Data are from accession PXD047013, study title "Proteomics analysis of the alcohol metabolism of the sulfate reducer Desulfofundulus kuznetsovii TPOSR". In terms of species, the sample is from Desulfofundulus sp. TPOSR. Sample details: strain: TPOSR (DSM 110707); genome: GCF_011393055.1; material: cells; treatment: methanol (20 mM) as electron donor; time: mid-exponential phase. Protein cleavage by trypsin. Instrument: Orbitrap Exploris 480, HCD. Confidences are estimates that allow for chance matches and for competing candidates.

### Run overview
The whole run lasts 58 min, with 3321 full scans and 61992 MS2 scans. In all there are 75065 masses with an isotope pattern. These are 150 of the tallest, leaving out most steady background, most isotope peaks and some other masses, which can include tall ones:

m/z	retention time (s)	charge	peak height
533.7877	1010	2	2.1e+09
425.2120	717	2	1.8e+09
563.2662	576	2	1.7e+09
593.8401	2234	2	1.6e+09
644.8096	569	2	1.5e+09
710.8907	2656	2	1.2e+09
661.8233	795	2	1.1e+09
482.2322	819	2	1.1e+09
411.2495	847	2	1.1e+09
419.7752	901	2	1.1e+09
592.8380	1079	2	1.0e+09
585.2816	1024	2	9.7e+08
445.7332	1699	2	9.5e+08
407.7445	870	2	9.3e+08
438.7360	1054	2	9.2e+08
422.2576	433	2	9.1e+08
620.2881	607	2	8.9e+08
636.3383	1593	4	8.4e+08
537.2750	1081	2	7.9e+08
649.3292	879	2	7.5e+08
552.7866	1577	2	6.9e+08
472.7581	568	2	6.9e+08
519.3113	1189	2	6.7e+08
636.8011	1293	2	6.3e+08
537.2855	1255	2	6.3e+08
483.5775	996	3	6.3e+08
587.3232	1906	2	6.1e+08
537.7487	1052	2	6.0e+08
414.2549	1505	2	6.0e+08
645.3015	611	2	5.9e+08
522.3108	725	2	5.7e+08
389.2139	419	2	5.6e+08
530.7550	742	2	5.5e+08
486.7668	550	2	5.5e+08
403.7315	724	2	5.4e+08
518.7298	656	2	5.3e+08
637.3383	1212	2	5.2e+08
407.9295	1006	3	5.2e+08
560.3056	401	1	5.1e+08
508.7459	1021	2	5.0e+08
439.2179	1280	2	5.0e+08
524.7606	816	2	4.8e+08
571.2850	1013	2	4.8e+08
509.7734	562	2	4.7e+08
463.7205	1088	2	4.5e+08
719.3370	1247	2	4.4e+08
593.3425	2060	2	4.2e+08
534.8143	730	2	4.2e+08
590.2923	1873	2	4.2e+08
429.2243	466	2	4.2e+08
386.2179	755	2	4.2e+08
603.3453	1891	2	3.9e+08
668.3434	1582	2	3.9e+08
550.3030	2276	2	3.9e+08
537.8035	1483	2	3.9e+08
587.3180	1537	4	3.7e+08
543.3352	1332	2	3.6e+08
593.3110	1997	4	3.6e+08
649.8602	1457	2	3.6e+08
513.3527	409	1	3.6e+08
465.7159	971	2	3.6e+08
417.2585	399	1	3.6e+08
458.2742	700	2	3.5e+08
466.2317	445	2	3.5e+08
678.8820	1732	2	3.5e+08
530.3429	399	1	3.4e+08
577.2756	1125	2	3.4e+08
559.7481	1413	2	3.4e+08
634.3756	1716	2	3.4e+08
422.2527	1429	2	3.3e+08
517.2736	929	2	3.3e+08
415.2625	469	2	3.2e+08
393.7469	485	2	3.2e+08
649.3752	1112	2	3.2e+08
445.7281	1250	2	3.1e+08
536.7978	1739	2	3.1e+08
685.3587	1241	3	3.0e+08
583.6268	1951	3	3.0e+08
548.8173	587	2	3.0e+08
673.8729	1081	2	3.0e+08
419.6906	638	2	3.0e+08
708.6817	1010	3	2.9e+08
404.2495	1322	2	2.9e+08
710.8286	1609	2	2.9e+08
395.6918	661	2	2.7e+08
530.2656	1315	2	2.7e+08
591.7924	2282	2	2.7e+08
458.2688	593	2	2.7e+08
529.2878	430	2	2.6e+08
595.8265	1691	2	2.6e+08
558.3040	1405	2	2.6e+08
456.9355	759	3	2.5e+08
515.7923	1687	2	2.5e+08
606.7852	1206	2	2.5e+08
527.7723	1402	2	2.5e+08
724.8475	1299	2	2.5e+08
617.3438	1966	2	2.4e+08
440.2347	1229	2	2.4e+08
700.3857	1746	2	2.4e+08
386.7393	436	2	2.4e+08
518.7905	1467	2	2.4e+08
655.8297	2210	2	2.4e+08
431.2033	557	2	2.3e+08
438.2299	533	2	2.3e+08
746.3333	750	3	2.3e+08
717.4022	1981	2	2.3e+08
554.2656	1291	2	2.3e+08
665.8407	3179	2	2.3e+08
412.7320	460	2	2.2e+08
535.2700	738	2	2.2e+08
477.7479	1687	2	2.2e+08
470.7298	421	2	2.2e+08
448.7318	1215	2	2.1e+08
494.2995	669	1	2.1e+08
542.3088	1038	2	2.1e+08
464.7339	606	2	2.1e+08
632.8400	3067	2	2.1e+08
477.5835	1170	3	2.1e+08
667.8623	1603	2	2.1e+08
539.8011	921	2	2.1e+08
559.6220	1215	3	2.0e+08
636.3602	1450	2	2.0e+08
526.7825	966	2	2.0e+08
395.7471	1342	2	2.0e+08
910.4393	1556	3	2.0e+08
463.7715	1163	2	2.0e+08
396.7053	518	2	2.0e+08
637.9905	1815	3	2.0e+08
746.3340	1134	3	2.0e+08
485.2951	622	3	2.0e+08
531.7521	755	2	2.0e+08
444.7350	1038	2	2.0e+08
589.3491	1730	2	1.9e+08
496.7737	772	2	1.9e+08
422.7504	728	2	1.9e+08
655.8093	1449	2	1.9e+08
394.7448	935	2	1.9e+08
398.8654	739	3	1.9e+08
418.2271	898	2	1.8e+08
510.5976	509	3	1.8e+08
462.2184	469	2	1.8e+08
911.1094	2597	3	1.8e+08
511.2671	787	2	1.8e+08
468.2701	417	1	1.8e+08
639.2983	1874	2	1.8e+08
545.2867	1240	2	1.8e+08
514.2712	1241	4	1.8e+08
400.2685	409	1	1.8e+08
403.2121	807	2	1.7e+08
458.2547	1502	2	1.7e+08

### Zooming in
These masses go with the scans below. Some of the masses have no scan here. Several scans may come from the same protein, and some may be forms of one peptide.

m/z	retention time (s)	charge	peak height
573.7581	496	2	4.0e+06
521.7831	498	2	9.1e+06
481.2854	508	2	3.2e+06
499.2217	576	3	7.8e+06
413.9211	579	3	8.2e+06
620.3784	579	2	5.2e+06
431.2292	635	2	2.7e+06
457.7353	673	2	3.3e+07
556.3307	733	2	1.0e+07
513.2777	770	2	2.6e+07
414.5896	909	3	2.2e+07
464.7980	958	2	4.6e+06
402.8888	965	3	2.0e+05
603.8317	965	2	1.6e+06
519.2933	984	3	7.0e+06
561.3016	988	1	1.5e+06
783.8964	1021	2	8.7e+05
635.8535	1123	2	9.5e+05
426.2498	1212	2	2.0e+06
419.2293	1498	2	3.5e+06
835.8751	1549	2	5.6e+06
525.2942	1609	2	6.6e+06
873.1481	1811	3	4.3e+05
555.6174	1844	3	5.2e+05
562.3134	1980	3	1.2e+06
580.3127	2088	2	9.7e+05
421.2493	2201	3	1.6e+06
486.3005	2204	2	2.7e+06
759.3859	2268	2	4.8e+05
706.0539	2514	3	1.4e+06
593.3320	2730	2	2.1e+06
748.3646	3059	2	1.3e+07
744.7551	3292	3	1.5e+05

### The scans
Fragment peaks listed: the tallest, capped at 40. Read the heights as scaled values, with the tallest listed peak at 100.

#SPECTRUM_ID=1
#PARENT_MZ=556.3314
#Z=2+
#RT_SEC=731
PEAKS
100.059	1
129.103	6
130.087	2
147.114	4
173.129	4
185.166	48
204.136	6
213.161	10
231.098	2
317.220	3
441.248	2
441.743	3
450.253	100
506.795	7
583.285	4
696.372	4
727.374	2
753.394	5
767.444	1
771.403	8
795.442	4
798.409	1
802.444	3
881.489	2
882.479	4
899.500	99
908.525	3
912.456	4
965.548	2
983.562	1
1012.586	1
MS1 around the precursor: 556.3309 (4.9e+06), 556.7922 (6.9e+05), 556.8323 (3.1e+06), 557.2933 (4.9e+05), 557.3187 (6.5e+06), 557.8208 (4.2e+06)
Possible peptides:
* VIPAREELGK (prob. 99%)
Peak identities: 147.114 y_1 +K, 204.136 y_2 +G, 317.220 y_3 +L, 802.444 y_7, 899.500 y_8 +P, 450.253 y_8++, 1012.586 y_9 +I, 506.795 y_9++, 213.161 b_2 +VI, 795.442 b_7, 908.525 b_8 +L, 965.548 b_9 +G, 129.103 y_1-H2O, 130.087 y_1-NH3, 881.489 y_8-H2O, 882.479 y_8-NH3, 441.248 y_8-H2O++, 441.743 y_8-NH3++, 185.166 a_2, 767.444 a_7, 583.285 internal-PAREE, 696.372 internal-PAREEL

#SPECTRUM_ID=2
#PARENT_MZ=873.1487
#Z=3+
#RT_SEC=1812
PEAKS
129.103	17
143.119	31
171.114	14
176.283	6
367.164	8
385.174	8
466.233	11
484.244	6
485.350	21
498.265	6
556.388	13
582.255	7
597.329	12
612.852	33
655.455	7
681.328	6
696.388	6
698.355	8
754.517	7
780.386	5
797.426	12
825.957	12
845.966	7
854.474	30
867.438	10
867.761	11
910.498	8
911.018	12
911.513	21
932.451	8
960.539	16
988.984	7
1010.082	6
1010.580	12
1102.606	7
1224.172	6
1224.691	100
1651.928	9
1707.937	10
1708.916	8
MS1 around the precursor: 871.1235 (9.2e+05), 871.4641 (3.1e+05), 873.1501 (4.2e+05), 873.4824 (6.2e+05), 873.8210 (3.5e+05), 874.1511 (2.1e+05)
Possible peptides:
* GIENGQVVIGPTEVPDEEVVAPLKK (prob. 99%)
Peak identities: 485.350 y_4, 556.388 y_5 +A, 655.455 y_6 +V, 754.517 y_7 +V, 1224.691 y_11, 612.852 y_11++, 825.957 y_15++, 1707.937 y_16 +G, 854.474 y_16++, 911.018 y_17++ +I, 960.539 y_18++ +V, 1010.082 y_19++ +V, 1102.606 y_21++ +GQ, 1224.172 y_23++ +EN, 171.114 b_2 +GI, 698.355 b_7, 797.426 b_8 +V, 910.498 b_9 +I, 129.103 y_1-H2O, 845.966 y_16-NH3++, 582.255 b_6-NH3, 681.328 b_7-NH3, 780.386 b_8-NH3, 143.119 a_2, 385.174 internal-GPTE, 911.513 y_17++ isotope, 1010.580 y_19++ isotope

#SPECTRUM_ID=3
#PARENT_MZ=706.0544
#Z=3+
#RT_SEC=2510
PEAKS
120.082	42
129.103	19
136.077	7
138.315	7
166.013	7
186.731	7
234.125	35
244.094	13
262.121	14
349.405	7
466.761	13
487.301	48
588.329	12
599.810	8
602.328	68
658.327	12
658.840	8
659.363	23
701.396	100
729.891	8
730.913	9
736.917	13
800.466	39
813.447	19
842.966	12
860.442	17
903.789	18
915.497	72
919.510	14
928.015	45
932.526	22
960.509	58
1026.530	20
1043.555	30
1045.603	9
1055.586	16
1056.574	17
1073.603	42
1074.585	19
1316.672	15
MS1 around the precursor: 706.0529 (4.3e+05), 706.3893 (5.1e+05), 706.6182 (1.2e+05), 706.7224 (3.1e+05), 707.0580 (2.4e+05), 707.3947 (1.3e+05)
Possible peptides:
* NFGLRAPGFLQDVVDAQIR (prob. 99%)
Peak identities: 487.301 y_4, 602.328 y_5 +D, 701.396 y_6 +V, 800.466 y_7 +V, 915.497 y_8 +D, 1043.555 y_9 +Q, 842.966 y_15++, 928.015 y_17++ +GL, 262.121 b_2 +NF, 588.329 b_5 +GLR, 659.363 b_6 +A, 813.447 b_8 +PG, 960.509 b_9 +F, 1073.603 b_10 +L, 1316.672 b_12 +QD, 658.840 b_12++, 1026.530 y_9-NH3, 919.510 y_17-NH3++, 1055.586 b_10-H2O, 1056.574 b_10-NH3, 234.125 a_2, 1045.603 a_10, 244.094 internal-QD, 658.327 internal-PGFLQD, 120.082 immonium F

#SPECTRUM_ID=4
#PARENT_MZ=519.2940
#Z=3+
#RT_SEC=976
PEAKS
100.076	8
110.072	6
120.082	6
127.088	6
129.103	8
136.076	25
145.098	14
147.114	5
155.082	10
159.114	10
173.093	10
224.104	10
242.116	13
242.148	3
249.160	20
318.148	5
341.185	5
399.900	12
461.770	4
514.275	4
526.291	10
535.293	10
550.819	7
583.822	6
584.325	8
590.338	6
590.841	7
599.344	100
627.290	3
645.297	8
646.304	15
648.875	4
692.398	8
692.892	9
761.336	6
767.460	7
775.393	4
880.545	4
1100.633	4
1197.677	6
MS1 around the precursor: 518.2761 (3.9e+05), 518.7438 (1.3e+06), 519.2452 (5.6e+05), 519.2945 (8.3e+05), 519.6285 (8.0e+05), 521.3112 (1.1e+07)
Possible peptides: unassigned

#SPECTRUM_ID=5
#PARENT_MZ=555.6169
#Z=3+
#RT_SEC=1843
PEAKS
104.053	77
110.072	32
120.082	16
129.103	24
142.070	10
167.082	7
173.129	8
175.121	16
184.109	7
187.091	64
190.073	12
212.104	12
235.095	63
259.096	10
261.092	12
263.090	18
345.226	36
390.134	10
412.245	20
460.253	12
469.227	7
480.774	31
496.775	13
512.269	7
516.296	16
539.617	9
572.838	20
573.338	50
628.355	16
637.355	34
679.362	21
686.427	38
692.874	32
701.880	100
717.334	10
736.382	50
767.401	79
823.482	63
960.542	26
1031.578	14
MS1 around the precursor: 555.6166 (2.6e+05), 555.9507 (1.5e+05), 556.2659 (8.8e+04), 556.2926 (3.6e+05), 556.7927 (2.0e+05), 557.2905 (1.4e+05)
Possible peptides:
* MMEELAHHILDVAR (prob. 99%)
Peak identities: 175.121 y_1 +R, 345.226 y_3 +VA, 460.253 y_4 +D, 573.338 y_5 +L, 686.427 y_6 +I, 823.482 y_7 +H, 412.245 y_7++, 960.542 y_8 +H, 480.774 y_8++, 1031.578 y_9 +A, 516.296 y_9++, 572.838 y_10++ +L, 637.355 y_11++ +E, 701.880 y_12++ +E, 767.401 y_13++ +M, 263.090 b_2 +MM, 628.355 y_11-H2O++, 692.874 y_12-H2O++, 235.095 a_2, 259.096 internal-EE, 261.092 internal-ME, 390.134 internal-MEE, 104.053 immonium M, 110.072 immonium H

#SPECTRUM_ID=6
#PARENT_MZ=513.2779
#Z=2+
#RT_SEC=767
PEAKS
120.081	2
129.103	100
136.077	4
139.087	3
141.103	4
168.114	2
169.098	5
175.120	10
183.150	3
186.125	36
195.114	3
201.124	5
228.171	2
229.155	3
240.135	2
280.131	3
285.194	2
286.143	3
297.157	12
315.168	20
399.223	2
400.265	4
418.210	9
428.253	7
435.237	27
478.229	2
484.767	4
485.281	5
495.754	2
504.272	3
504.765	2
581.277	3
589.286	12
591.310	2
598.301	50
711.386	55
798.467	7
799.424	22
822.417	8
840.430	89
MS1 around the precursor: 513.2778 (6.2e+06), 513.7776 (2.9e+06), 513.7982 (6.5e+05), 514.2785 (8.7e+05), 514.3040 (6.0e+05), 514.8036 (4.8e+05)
Possible peptides:
* GKEIYPYR (prob. 99%)
Peak identities: 175.120 y_1 +R, 435.237 y_3 +PY, 598.301 y_4 +Y, 711.386 y_5 +I, 840.430 y_6 +E, 484.767 y_7++ +K, 186.125 b_2 +GK, 315.168 b_3 +E, 428.253 b_4 +I, 418.210 y_3-NH3, 581.277 y_4-NH3, 822.417 y_6-H2O, 168.114 b_2-H2O, 169.098 b_2-NH3, 297.157 b_3-H2O, 504.272 p-H2O++, 504.765 p-NH3++, 136.077 immonium Y

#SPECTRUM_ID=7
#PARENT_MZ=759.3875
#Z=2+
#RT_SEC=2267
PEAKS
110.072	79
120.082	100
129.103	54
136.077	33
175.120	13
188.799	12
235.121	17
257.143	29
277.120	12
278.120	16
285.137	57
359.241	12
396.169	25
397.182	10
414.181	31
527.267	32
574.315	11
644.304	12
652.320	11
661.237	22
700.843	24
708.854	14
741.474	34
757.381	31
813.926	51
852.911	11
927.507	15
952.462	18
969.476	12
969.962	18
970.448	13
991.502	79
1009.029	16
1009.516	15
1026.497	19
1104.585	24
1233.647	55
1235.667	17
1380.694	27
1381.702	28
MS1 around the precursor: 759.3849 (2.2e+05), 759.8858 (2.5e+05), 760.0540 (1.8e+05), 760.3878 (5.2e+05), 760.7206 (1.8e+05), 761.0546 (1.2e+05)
Possible peptides:
* HFELPYWGELAR (prob. 99%)
Peak identities: 175.120 y_1 +R, 359.241 y_3 +LA, 991.502 y_8, 1104.585 y_9 +L, 1233.647 y_10 +E, 1380.694 y_11 +F, 285.137 b_2 +HF, 414.181 b_3 +E, 527.267 b_4 +L, 396.169 b_3-H2O, 257.143 a_2, 277.120 internal-FE, 110.072 immonium H, 120.082 immonium F, 136.077 immonium Y, 1381.702 y_11 isotope

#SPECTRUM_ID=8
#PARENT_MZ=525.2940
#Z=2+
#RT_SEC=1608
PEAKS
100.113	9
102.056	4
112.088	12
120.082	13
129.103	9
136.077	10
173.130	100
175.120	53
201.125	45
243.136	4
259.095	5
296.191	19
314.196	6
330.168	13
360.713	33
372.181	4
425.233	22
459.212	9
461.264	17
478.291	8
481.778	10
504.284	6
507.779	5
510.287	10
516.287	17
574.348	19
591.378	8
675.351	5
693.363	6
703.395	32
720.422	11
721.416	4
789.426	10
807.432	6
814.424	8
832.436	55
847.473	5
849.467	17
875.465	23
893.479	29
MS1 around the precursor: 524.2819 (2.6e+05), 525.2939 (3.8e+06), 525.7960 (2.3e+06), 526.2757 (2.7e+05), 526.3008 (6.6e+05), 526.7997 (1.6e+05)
Possible peptides:
* SLEELFRR (prob. 99%)
Peak identities: 175.120 y_1 +R, 478.291 y_3 +FR, 591.378 y_4 +L, 296.191 y_4++, 720.422 y_5 +E, 360.713 y_5++, 849.467 y_6 +E, 425.233 y_6++, 481.778 y_7++ +L, 201.125 b_2 +SL, 330.168 b_3 +E, 459.212 b_4 +E, 875.465 b_7 +LFR, 314.196 y_2-NH3, 461.264 y_3-NH3, 574.348 y_4-NH3, 703.395 y_5-NH3, 832.436 y_6-NH3, 173.130 a_2, 847.473 a_7, 516.287 p-H2O++, 243.136 internal-LE, 259.095 internal-EE, 372.181 internal-LEE, 102.056 immonium E, 112.088 immonium R-NH3, 120.082 immonium F

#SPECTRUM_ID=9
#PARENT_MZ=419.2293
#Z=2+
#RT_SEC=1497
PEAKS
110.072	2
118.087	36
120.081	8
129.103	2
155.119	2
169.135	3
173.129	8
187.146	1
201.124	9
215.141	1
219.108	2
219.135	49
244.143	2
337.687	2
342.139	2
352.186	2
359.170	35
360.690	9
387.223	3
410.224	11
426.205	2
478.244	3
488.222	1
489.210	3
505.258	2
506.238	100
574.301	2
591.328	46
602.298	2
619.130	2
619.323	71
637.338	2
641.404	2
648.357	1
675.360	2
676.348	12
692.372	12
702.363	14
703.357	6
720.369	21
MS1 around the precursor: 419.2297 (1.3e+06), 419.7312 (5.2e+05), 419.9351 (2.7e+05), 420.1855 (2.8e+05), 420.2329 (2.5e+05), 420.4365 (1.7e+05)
Possible peptides:
* RSDFITV (prob. 98%)
Peak identities: 118.087 y_1 +V, 219.135 y_2 +T, 244.143 b_2 +RS, 359.170 b_3 +D, 506.238 b_4 +F, 619.323 b_5 +I, 720.369 b_6 +T, 360.690 b_6++, 201.124 y_2-H2O, 342.139 b_3-NH3, 488.222 b_4-H2O, 489.210 b_4-NH3, 602.298 b_5-NH3, 702.363 b_6-H2O, 478.244 a_4, 591.328 a_5, 692.372 a_6, 410.224 p-H2O++, 187.146 internal-IT-CO, 215.141 internal-IT, 120.081 immonium F

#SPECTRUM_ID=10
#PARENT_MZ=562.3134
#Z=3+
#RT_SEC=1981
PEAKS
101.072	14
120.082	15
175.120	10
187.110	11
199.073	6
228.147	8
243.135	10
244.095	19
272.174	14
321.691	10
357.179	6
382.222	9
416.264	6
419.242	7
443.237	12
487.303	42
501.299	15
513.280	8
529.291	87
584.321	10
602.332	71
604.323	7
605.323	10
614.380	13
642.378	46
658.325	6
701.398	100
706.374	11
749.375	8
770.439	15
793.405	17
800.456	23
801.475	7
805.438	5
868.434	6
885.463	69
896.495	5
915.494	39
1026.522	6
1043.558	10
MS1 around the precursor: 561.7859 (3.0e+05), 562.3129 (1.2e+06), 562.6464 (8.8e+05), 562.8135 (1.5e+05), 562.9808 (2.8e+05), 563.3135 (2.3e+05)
Compared with scan 3, the neutral mass is about 431.22 Da lighter. Shared peaks include that scan's y_4, y_5, y_6, y_8 and y_9. Moved by the same mass, divided by the ion's charge: that scan's b_8 to 382.222 (b_4 here), b_9 to 529.291 (b_5 here), b_10 to 642.378 (b_6 here), b_12 to 885.463 (b_8 here), b_12++ to 443.237 (b_8++ here).
Possible peptides:
* RAPGFLQDVVDAQIR (prob. 99%)
Peak identities: 175.120 y_1 +R, 416.264 y_3 +QI, 487.303 y_4 +A, 602.332 y_5 +D, 701.398 y_6 +V, 915.494 y_8 +DV, 1043.558 y_9 +Q, 228.147 b_2 +RA, 382.222 b_4 +PG, 529.291 b_5 +F, 642.378 b_6 +L, 321.691 b_6++, 770.439 b_7 +Q, 885.463 b_8 +D, 443.237 b_8++, 584.321 y_5-H2O, 1026.522 y_9-NH3, 513.280 y_9-H2O++, 868.434 b_8-NH3, 501.299 a_5, 614.380 a_6, 244.095 internal-QD, 357.179 internal-LQD, 658.325 internal-PGFLQD, 101.072 immonium Q, 120.082 immonium F

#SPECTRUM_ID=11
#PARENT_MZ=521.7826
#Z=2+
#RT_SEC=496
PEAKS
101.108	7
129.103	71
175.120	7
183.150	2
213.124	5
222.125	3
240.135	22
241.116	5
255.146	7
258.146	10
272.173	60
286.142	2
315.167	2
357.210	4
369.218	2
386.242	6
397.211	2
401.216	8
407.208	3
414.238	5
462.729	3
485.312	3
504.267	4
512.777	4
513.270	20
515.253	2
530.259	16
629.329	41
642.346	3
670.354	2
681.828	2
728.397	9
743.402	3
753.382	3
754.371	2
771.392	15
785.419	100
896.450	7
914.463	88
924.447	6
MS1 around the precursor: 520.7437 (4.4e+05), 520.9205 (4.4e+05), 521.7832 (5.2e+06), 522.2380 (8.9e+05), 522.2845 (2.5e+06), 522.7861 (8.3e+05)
Possible peptides:
* KEGVVEEPR (prob. 99%)
Peak identities: 175.120 y_1 +R, 272.173 y_2 +P, 401.216 y_3 +E, 530.259 y_4 +E, 629.329 y_5 +V, 728.397 y_6 +V, 785.419 y_7 +G, 914.463 y_8 +E, 258.146 b_2 +KE, 315.167 b_3 +G, 414.238 b_4 +V, 642.346 b_6 +VE, 771.392 b_7 +E, 255.146 y_2-NH3, 896.450 y_8-H2O, 240.135 b_2-H2O, 241.116 b_2-NH3, 397.211 b_4-NH3, 753.382 b_7-H2O, 754.371 b_7-NH3, 101.108 a_1, 386.242 a_4, 743.402 a_7, 512.777 p-H2O++, 513.270 p-NH3++, 286.142 internal-EGV

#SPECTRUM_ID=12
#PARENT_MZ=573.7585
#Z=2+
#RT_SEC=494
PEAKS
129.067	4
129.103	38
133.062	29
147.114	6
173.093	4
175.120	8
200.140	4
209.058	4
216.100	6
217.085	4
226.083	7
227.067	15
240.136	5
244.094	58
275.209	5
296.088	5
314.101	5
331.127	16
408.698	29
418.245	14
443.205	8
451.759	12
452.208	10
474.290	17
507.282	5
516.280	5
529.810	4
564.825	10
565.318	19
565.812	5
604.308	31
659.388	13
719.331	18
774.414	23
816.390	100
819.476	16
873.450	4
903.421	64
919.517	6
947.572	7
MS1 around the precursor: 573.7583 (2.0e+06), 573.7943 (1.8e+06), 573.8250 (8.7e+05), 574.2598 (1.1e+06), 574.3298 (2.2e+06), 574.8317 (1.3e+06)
Possible peptides:
* DQSPDGESGVR (prob. 99%)
Peak identities: 175.120 y_1 +R, 418.245 y_4 +SGV, 604.308 y_6 +GE, 719.331 y_7 +D, 816.390 y_8 +P, 408.698 y_8++, 903.421 y_9 +S, 244.094 b_2 +DQ, 331.127 b_3 +S, 443.205 y_9-H2O++, 226.083 b_2-H2O, 227.067 b_2-NH3, 314.101 b_3-NH3, 216.100 a_2, 217.085 internal-ES

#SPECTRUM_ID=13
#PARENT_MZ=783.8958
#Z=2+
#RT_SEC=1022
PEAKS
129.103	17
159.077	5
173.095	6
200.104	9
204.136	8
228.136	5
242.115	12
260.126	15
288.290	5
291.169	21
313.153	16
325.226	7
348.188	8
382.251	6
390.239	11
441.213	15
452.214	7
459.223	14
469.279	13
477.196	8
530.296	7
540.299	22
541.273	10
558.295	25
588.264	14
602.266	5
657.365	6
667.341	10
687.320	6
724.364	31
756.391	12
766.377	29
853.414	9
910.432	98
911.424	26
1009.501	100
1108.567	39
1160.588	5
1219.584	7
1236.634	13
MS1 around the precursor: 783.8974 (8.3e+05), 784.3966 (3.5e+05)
Possible peptides:
* TGTAQVVGEGGGYVSGK (prob. 99%)
Peak identities: 204.136 y_2 +GK, 291.169 y_3 +S, 390.239 y_4 +V, 667.341 y_7 +GGY, 724.364 y_8 +G, 853.414 y_9 +E, 910.432 y_10 +G, 1009.501 y_11 +V, 1108.567 y_12 +V, 1236.634 y_13 +Q, 159.077 b_2 +TG, 260.126 b_3 +T, 459.223 b_5 +AQ, 558.295 b_6 +V, 657.365 b_7 +V, 129.103 y_1-H2O, 242.115 b_3-H2O, 313.153 b_4-H2O, 441.213 b_5-H2O, 541.273 b_6-NH3, 530.296 a_6, 173.095 internal-TA, 200.104 internal-AQ, 228.136 internal-QV

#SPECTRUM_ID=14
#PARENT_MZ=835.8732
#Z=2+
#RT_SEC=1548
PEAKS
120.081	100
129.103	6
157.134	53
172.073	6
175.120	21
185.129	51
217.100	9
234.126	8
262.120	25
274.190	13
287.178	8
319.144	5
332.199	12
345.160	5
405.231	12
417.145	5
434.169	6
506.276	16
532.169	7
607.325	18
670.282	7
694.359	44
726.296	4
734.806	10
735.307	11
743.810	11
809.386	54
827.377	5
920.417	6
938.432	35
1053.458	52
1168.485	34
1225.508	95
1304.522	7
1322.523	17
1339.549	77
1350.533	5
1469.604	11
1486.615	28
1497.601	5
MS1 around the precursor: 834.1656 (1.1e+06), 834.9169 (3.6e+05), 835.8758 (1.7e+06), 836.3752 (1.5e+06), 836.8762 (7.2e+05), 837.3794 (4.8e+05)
Possible peptides:
* ALFNGDDEDSTTMVR (prob. 99%)
Peak identities: 175.120 y_1 +R, 274.190 y_2 +V, 405.231 y_3 +M, 506.276 y_4 +T, 607.325 y_5 +T, 694.359 y_6 +S, 809.386 y_7 +D, 938.432 y_8 +E, 1053.458 y_9 +D, 1168.485 y_10 +D, 1225.508 y_11 +G, 1339.549 y_12 +N, 670.282 y_12++, 1486.615 y_13 +F, 743.810 y_13++, 185.129 b_2 +AL, 332.199 b_3 +F, 920.417 y_8-H2O, 1322.523 y_12-NH3, 1469.604 y_13-NH3, 734.806 y_13-H2O++, 735.307 y_13-NH3++, 157.134 a_2, 172.073 internal-NG, 234.126 internal-FN-CO, 262.120 internal-FN, 319.144 internal-FNG, 434.169 internal-FNGD, 120.081 immonium F

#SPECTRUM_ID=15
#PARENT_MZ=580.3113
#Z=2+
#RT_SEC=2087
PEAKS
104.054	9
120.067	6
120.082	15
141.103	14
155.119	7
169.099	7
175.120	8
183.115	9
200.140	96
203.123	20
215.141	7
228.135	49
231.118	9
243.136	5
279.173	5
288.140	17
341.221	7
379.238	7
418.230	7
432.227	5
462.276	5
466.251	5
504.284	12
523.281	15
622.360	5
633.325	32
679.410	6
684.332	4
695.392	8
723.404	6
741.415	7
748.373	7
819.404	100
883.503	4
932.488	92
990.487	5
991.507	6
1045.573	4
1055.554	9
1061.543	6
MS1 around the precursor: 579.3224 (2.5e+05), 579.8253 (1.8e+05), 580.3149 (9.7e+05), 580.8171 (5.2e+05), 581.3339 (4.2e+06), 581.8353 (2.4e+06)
Possible peptides:
* NIIWEELSR (prob. 99%)
Peak identities: 175.120 y_1 +R, 504.284 y_4 +ELS, 633.325 y_5 +E, 819.404 y_6 +W, 932.488 y_7 +I, 1045.573 y_8 +I, 228.135 b_2 +NI, 341.221 b_3 +I, 200.140 a_2, 215.141 internal-EL-CO, 243.136 internal-EL

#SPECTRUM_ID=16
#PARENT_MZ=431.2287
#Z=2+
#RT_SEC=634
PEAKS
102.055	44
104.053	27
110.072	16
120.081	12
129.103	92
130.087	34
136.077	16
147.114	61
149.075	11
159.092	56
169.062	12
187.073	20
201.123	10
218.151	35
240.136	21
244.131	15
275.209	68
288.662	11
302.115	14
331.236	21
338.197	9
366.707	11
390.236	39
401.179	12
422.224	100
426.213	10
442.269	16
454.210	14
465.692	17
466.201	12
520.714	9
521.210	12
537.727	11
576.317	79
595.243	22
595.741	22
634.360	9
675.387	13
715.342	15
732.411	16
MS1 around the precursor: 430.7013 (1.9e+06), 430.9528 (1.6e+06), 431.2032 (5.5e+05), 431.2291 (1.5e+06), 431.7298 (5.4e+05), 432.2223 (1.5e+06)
Possible peptides:
* EGVWDKK (prob. 99%)
Peak identities: 147.114 y_1 +K, 275.209 y_2 +K, 390.236 y_3 +D, 576.317 y_4 +W, 288.662 y_4++, 675.387 y_5 +V, 338.197 y_5++, 732.411 y_6 +G, 366.707 y_6++, 187.073 b_2 +EG, 715.342 b_6, 129.103 y_1-H2O, 130.087 y_1-NH3, 169.062 b_2-H2O, 454.210 b_4-H2O, 102.055 a_1, 422.224 p-H2O++, 244.131 internal-DK, 302.115 internal-WD, 159.092 immonium W

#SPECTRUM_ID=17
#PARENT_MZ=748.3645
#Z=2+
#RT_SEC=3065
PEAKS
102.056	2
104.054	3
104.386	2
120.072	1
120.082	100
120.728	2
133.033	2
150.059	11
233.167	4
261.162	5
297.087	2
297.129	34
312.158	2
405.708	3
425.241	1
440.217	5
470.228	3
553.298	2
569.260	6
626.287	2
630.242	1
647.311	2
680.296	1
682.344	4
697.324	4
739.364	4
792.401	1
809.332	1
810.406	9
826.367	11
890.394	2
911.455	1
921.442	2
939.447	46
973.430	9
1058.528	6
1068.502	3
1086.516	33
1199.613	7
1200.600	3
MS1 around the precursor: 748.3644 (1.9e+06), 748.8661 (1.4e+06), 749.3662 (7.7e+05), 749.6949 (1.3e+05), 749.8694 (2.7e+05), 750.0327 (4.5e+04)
Possible peptides:
* IPVDQEGAEFLFM (prob. 99%)
Peak identities: 150.059 y_1 +M, 297.129 y_2 +F, 425.241 b_4, 553.298 b_5 +Q, 682.344 b_6 +E, 739.364 b_7 +G, 810.406 b_8 +A, 939.447 b_9 +E, 1086.516 b_10 +F, 1199.613 b_11 +L, 792.401 b_8-H2O, 921.442 b_9-H2O, 1068.502 b_10-H2O, 911.455 a_9, 1058.528 a_10, 233.167 internal-FL-CO, 261.162 internal-FL, 312.158 internal-PVD, 440.217 internal-PVDQ, 569.260 internal-PVDQE, 102.056 immonium E, 104.054 immonium M, 120.082 immonium F

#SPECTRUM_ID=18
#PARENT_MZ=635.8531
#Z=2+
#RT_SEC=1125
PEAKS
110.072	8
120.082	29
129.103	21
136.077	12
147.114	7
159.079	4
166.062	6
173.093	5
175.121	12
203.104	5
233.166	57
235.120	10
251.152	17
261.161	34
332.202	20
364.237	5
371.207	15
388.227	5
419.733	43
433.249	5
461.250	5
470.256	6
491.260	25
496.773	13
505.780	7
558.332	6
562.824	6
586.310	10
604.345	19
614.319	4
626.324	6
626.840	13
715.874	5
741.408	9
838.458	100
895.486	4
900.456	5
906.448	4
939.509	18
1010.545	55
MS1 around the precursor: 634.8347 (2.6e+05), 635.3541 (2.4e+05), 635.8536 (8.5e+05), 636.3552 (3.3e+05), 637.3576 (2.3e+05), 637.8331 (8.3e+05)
Possible peptides:
* FIATPHLGASTR (prob. 99%)
Peak identities: 175.121 y_1 +R, 491.260 y_5, 604.345 y_6 +L, 741.408 y_7 +H, 371.207 y_7++, 838.458 y_8 +P, 419.733 y_8++, 939.509 y_9 +T, 470.256 y_9++, 1010.545 y_10 +A, 505.780 y_10++, 261.161 b_2 +FI, 332.202 b_3 +A, 433.249 b_4 +T, 461.250 y_9-H2O++, 496.773 y_10-H2O++, 233.166 a_2, 626.840 p-H2O++, 159.079 internal-AS, 173.093 internal-AT, 235.120 internal-PH, 251.152 internal-HL, 110.072 immonium H, 120.082 immonium F

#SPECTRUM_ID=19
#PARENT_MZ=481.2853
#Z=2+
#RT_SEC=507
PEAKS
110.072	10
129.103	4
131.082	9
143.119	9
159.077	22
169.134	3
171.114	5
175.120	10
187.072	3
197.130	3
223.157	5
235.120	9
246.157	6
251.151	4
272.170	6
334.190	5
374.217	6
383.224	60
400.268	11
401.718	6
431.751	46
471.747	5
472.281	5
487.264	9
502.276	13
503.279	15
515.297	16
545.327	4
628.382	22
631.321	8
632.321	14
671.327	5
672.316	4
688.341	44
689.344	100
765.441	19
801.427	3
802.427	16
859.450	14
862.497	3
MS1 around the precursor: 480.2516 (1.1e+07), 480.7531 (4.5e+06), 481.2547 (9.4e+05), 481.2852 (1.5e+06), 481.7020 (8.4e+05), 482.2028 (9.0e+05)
Possible peptides:
* VPHIDKPR (prob. 99%)
Peak identities: 175.120 y_1 +R, 400.268 y_3 +KP, 515.297 y_4 +D, 628.382 y_5 +I, 765.441 y_6 +H, 383.224 y_6++, 862.497 y_7 +P, 431.751 y_7++, 197.130 b_2 +VP, 334.190 b_3 +H, 374.217 y_6-H2O++, 169.134 a_2, 472.281 p-H2O++, 223.157 internal-HI-CO, 235.120 internal-PH, 251.151 internal-HI, 110.072 immonium H

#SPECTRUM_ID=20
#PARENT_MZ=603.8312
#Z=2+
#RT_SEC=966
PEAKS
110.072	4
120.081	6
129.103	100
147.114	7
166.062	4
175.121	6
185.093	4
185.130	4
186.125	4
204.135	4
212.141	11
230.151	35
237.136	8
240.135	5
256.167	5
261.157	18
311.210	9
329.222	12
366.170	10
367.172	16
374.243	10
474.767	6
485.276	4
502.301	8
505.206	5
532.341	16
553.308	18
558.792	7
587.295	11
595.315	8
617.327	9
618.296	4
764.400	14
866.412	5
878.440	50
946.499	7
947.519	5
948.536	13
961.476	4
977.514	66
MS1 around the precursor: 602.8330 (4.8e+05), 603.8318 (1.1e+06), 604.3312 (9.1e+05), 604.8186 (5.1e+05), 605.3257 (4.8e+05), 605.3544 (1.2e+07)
Possible peptides:
* TKVNFDQIGGK (prob. 99%)
Peak identities: 147.114 y_1 +K, 204.135 y_2 +G, 261.157 y_3 +G, 374.243 y_4 +I, 502.301 y_5 +Q, 617.327 y_6 +D, 764.400 y_7 +F, 878.440 y_8 +N, 977.514 y_9 +V, 553.308 y_10++ +K, 230.151 b_2 +TK, 329.222 b_3 +V, 946.499 b_8, 129.103 y_1-H2O, 186.125 y_2-H2O, 485.276 y_5-NH3, 212.141 b_2-H2O, 311.210 b_3-H2O, 595.315 p-NH3++, 505.206 internal-NFDQ, 120.081 immonium F

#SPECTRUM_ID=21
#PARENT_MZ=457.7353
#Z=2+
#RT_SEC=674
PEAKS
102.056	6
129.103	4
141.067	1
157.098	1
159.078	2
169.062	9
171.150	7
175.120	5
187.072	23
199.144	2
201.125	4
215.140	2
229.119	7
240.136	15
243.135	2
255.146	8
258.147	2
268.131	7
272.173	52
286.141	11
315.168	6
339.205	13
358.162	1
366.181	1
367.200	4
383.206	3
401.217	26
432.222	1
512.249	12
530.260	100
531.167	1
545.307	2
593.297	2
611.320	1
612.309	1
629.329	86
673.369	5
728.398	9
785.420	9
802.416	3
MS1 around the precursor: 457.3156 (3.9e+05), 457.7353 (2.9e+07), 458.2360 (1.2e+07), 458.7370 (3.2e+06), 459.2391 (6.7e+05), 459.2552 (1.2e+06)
Relative to scan 11, this peptide measures about 128.09 Da lighter. Shared peaks include scan 11's y_1, y_2, y_3, y_4, y_5, y_6 and y_7. Shifted by that mass: that scan's b_3 to 187.072 (b_2 here), b_4 to 286.141 (b_3 here).
Possible peptides:
* EGVVEEPR (prob. 99%)
Peak identities: 175.120 y_1 +R, 272.173 y_2 +P, 401.217 y_3 +E, 530.260 y_4 +E, 629.329 y_5 +V, 315.168 y_5++, 728.398 y_6 +V, 785.420 y_7 +G, 187.072 b_2 +EG, 286.141 b_3 +V, 255.146 y_2-NH3, 383.206 y_3-H2O, 512.249 y_4-H2O, 611.320 y_5-H2O, 169.062 b_2-H2O, 268.131 b_3-H2O, 367.200 b_4-H2O, 102.056 a_1, 159.078 a_2, 258.147 a_3, 129.103 internal-GV-CO, 157.098 internal-GV, 171.150 internal-VV-CO, 199.144 internal-VV, 201.125 internal-VE-CO, 229.119 internal-VE, 358.162 internal-VEE

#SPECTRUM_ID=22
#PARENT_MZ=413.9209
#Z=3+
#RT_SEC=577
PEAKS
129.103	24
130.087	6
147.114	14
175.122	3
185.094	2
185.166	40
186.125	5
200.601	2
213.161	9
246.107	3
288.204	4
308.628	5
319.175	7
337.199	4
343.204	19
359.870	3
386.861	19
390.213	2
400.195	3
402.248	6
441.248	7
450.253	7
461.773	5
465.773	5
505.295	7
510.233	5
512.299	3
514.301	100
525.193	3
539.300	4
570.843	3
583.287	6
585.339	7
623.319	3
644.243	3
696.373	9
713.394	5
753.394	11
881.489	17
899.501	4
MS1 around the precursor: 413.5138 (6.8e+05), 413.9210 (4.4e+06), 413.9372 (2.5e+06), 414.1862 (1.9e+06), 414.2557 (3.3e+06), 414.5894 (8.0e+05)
Against scan 1, this peptide measures about 128.09 Da heavier. Recurring here: scan 1's b_2 and y_1. Moved by the same mass, divided by the ion's charge: that scan's y_8++ to 514.301 (y_9++ here), y_9++ to 570.843 (y_10++ here).
Possible peptides:
* VIPAREELGKK (prob. 90%)
Peak identities: 147.114 y_1 +K, 465.773 y_8++, 514.301 y_9++ +P, 343.204 y_9+++, 570.843 y_10++ +I, 213.161 b_2 +VI, 129.103 y_1-H2O, 130.087 y_1-NH3, 505.295 y_9-H2O++, 185.166 a_2, 186.125 internal-GK, 583.287 internal-PAREE, 696.373 internal-PAREEL

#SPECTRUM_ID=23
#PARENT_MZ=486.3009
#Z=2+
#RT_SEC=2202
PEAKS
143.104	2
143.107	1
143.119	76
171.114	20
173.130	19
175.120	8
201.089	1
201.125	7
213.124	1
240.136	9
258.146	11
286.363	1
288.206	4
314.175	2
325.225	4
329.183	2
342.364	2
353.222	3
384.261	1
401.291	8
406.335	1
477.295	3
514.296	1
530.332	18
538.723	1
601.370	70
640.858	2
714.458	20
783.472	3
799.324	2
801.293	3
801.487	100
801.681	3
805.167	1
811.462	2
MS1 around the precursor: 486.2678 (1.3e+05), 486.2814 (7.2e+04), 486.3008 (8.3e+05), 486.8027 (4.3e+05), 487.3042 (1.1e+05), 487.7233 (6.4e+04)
Possible peptides:
* GISLAELIR (prob. 99%)
Peak identities: 175.120 y_1 +R, 288.206 y_2 +I, 401.291 y_3 +L, 530.332 y_4 +E, 601.370 y_5 +A, 714.458 y_6 +L, 801.487 y_7 +S, 171.114 b_2 +GI, 258.146 b_3 +S, 384.261 y_3-NH3, 783.472 y_7-H2O, 240.136 b_3-H2O, 353.222 b_4-H2O, 143.119 a_2, 477.295 p-H2O++, 173.130 internal-IS-CO, 201.089 internal-AE, 201.125 internal-IS, 314.175 internal-LAE

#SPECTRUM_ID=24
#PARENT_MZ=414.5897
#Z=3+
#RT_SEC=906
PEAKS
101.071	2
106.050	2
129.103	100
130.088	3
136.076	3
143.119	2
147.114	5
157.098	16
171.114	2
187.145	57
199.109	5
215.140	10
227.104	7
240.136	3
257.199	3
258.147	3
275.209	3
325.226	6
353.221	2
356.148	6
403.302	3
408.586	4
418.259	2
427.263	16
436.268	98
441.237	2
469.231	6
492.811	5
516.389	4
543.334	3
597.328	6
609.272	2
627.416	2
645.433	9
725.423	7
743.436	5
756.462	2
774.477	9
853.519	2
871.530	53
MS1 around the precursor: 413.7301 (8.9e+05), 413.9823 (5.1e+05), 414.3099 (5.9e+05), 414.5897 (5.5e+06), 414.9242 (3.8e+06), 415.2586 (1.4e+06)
Possible peptides:
* KLEPGTVEKIK (prob. 50%)
* KELPGTVEKIK (prob. 35%)
Peak identities, assuming the first: 147.114 y_1 +K, 774.477 y_7, 871.530 y_8 +P, 436.268 y_8++, 725.423 b_7, 129.103 y_1-H2O, 130.088 y_1-NH3, 756.462 y_7-H2O, 853.519 y_8-H2O, 427.263 y_8-H2O++, 353.221 b_3-H2O, 408.586 p-H2O+++, 199.109 internal-EP-CO, 227.104 internal-EP, 240.136 internal-EK-H2O, 258.147 internal-EK

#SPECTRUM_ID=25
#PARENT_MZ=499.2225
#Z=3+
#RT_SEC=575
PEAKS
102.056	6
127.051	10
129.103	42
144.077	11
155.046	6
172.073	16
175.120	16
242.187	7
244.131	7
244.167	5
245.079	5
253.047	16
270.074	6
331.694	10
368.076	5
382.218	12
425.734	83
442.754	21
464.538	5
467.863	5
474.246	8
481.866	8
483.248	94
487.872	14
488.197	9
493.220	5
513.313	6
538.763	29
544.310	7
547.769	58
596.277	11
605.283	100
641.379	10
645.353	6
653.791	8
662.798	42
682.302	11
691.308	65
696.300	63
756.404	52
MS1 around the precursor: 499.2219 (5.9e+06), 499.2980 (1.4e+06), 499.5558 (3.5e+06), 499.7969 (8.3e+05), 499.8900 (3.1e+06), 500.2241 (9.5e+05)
Possible peptides:
* NGDDEDSTTMVRR (prob. 99%)
Peak identities: 175.120 y_1 +R, 331.694 y_5++, 382.218 y_6++ +T, 425.734 y_7++ +S, 483.248 y_8++ +D, 547.769 y_9++ +E, 605.283 y_10++ +D, 662.798 y_11++ +D, 691.308 y_12++ +G, 172.073 b_2 +NG, 544.310 y_4-NH3, 645.353 y_5-NH3, 474.246 y_8-H2O++, 538.763 y_9-H2O++, 596.277 y_10-H2O++, 653.791 y_11-H2O++, 682.302 y_12-H2O++, 155.046 b_2-NH3, 270.074 b_3-NH3, 144.077 a_2, 493.220 p-H2O+++, 245.079 internal-DE, 102.056 immonium E

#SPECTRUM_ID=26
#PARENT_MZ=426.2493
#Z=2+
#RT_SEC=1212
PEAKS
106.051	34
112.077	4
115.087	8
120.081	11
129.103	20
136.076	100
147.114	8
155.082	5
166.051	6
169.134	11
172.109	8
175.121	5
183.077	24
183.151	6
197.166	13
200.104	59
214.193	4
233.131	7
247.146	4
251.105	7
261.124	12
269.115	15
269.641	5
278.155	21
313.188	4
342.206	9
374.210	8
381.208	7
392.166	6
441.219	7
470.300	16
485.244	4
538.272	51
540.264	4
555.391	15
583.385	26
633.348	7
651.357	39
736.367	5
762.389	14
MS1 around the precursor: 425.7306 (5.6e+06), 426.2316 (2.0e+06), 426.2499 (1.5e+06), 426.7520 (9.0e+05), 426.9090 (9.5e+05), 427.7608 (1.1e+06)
Possible peptides:
* KIEVIYS (prob. 90%)
Peak identities: 106.051 y_1 +S, 269.115 y_2 +Y, 470.300 b_4, 583.385 b_5 +I, 251.105 y_2-H2O, 214.193 a_2, 136.076 immonium Y

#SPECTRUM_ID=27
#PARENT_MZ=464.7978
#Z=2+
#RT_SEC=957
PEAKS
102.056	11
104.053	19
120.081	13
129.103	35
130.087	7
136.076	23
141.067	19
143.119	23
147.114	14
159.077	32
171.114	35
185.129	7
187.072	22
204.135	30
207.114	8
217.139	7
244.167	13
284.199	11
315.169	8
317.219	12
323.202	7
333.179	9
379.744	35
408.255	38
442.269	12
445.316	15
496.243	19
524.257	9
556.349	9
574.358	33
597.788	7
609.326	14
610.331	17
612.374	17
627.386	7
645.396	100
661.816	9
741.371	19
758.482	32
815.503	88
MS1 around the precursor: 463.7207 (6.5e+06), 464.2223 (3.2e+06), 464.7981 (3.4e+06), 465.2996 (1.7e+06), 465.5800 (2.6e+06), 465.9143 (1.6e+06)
Possible peptides:
* LGLAEKLGK (prob. 99%)
Peak identities: 147.114 y_1 +K, 204.135 y_2 +G, 317.219 y_3 +L, 445.316 y_4 +K, 574.358 y_5 +E, 645.396 y_6 +A, 323.202 y_6++, 758.482 y_7 +L, 379.744 y_7++, 815.503 y_8 +G, 408.255 y_8++, 171.114 b_2 +LG, 284.199 b_3 +L, 612.374 b_6 +AEK, 129.103 y_1-H2O, 130.087 y_1-NH3, 556.349 y_5-H2O, 627.386 y_6-H2O, 143.119 a_2, 185.129 internal-LA, 442.269 internal-LAEK, 102.056 immonium E

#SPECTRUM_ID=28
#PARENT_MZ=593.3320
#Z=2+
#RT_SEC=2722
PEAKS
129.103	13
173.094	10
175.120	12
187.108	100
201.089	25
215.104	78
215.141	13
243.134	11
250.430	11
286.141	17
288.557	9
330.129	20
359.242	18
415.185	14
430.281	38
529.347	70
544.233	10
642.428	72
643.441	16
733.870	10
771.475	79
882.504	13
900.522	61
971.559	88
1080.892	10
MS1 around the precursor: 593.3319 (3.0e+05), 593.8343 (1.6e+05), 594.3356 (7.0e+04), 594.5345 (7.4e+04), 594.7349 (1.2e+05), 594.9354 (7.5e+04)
Possible peptides:
* DVAEEIVAALR (prob. 99%)
Peak identities: 175.120 y_1 +R, 359.242 y_3 +AL, 430.281 y_4 +A, 529.347 y_5 +V, 642.428 y_6 +I, 771.475 y_7 +E, 900.522 y_8 +E, 971.559 y_9 +A, 215.104 b_2 +DV, 286.141 b_3 +A, 415.185 b_4 +E, 544.233 b_5 +E, 882.504 y_8-H2O, 187.108 a_2, 173.094 internal-AE-CO, 201.089 internal-AE, 215.141 internal-EI-CO, 243.134 internal-EI, 330.129 internal-AEE

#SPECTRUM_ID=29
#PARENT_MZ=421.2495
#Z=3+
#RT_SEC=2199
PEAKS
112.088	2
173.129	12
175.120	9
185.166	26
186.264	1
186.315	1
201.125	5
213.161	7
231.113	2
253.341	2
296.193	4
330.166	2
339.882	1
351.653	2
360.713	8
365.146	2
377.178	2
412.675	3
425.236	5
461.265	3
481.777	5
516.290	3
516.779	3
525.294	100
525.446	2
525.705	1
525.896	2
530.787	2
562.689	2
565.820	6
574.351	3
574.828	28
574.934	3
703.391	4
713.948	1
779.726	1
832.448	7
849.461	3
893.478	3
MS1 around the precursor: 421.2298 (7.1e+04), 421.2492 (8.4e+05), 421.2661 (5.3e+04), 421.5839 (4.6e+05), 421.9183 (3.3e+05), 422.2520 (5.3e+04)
Compared with scan 8, this peptide measures about 212.15 Da heavier. The peaks in common include scan 8's y_1, y_4++, y_5++, y_6, y_6++ and y_7++.
Possible peptides:
* LVSLEELFRR (prob. 99%)
Peak identities: 175.120 y_1 +R, 296.193 y_4++ +LFR, 360.713 y_5++ +E, 849.461 y_6 +E, 425.236 y_6++, 481.777 y_7++ +L, 525.294 y_8++ +S, 574.828 y_9++ +V, 213.161 b_2 +LV, 461.265 y_3-NH3, 574.351 y_4-NH3, 703.391 y_5-NH3, 516.290 y_8-H2O++, 516.779 y_8-NH3++, 565.820 y_9-H2O++, 185.166 a_2, 173.129 internal-SL-CO, 201.125 internal-SL, 330.166 internal-SLE, 112.088 immonium R-NH3

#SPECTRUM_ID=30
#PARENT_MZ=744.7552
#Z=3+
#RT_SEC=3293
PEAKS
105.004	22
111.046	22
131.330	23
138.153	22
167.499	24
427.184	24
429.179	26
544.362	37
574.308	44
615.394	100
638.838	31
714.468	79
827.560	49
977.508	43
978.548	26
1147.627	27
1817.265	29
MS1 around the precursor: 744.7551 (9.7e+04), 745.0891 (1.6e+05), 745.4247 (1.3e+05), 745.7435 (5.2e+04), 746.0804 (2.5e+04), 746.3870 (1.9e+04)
Possible peptides:
* EAQLHVALDVAEEIVAALRGK (prob. 90%)
Peak identities: 544.362 y_5, 615.394 y_6 +A, 714.468 y_7 +V, 827.560 y_8 +I, 977.508 b_9, 1147.627 b_11 +VA, 574.308 b_11++, 638.838 b_12++ +E

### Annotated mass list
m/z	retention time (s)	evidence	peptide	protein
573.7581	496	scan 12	DQSPDGESGVR	4Fe-4S dicluster domain-containing protein (A0A1M6DHD7)
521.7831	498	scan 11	KEGVVEEPR	Fe-S oxidoreductase (A0A1M6JQL7)
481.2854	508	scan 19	VPHIDKPR	D-3-phosphoglycerate dehydrogenase (A0A1M6LFM6)
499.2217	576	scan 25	NGDDEDSTTMVRR	Fe-S oxidoreductase (A0A1M6JQL7)
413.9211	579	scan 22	VIPAREELGKK	4Fe-4S dicluster domain-containing protein (A0A1M6DHD7)
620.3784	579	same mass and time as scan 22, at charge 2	VIPAREELGKK	4Fe-4S dicluster domain-containing protein (A0A1M6DHD7)
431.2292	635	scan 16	EGVWDKK	D-3-phosphoglycerate dehydrogenase (A0A1M6LFM6)
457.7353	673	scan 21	EGVVEEPR	Fe-S oxidoreductase (A0A1M6JQL7)
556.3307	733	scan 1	VIPAREELGK	4Fe-4S dicluster domain-containing protein (A0A1M6DHD7)
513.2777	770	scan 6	GKEIYPYR	Fe-S oxidoreductase (A0A1M6JQL7)
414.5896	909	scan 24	KLEPGTVEKIK (uncertain)	Stage V sporulation protein D (Sporulation-specific penicillin-binding protein) (A0A1M6CC22), if the peptide is right
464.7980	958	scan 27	LGLAEKLGK	D-3-phosphoglycerate dehydrogenase (A0A1M6LFM6)
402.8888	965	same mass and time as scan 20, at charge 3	TKVNFDQIGGK	Competence protein ComFB (A0A1M6DF55)
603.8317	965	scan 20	TKVNFDQIGGK	Competence protein ComFB (A0A1M6DF55)
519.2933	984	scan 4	unlabelled	-
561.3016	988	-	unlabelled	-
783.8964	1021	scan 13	TGTAQVVGEGGGYVSGK	Stage V sporulation protein D (Sporulation-specific penicillin-binding protein) (A0A1M6CC22)
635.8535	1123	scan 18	FIATPHLGASTR	D-3-phosphoglycerate dehydrogenase (A0A1M6LFM6)
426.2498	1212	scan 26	KIEVIYS	D-3-phosphoglycerate dehydrogenase (A0A1M6LFM6)
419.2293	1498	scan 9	RSDFITV	D-3-phosphoglycerate dehydrogenase (A0A1M6LFM6)
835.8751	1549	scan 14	ALFNGDDEDSTTMVR	Fe-S oxidoreductase (A0A1M6JQL7)
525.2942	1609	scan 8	SLEELFRR	D-3-phosphoglycerate dehydrogenase (A0A1M6LFM6)
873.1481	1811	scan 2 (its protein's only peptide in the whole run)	GIENGQVVIGPTEVPDEEVVAPLKK	Cell fate regulator YaaT, PSP1 superfamily (Controls sporulation, competence, biofilm development) (A0A1M6HUS9) (rests on one peptide)
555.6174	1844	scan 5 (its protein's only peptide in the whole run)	MMEELAHHILDVAR	histidine kinase (A0A1M6EMK6) (rests on one peptide)
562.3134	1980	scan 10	RAPGFLQDVVDAQIR	Fe-S oxidoreductase (A0A1M6JQL7)
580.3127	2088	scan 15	NIIWEELSR	Transposase (A0A6N7IQ98)
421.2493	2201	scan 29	LVSLEELFRR	D-3-phosphoglycerate dehydrogenase (A0A1M6LFM6)
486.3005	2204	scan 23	GISLAELIR	Ribbon-helix-helix protein, copG family (A0A1M6I021)
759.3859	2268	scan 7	HFELPYWGELAR	4Fe-4S dicluster domain-containing protein (A0A1M6DHD7)
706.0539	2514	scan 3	NFGLRAPGFLQDVVDAQIR	Fe-S oxidoreductase (A0A1M6JQL7)
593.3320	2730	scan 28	DVAEEIVAALR	D-3-phosphoglycerate dehydrogenase (A0A1M6LFM6)
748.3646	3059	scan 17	IPVDQEGAEFLFM	Fe-S oxidoreductase (A0A1M6JQL7)
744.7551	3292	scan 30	EAQLHVALDVAEEIVAALRGK	D-3-phosphoglycerate dehydrogenase (A0A1M6LFM6)

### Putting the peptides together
- Scans 1, 7, 12 and 22: 4 peptides of 4Fe-4S dicluster domain-containing protein (SAMN02745219_00916, A0A1M6DHD7, Desulfofundulus thermosubterraneus). These scans cover residues 193-203, 224-235 and 257-267 of its 346 residues.
- Scans 3, 6, 10, 11, 14, 17, 21 and 25: 8 peptides of Fe-S oxidoreductase (SAMN02745219_02671, A0A1M6JQL7, Desulfofundulus thermosubterraneus). These scans cover residues 106-124, 158-170, 210-225, 303-311 and 344-351 of its 417 residues.
- Scans 8, 9, 16, 18, 19, 26, 27, 28, 29 and 30: 10 peptides of D-3-phosphoglycerate dehydrogenase (SAMN02745219_03140, A0A1M6LFM6, Desulfofundulus thermosubterraneus). These scans cover residues 126-132, 186-201, 274-306, 329-337, 349-355 and 458-465 of its 527 residues.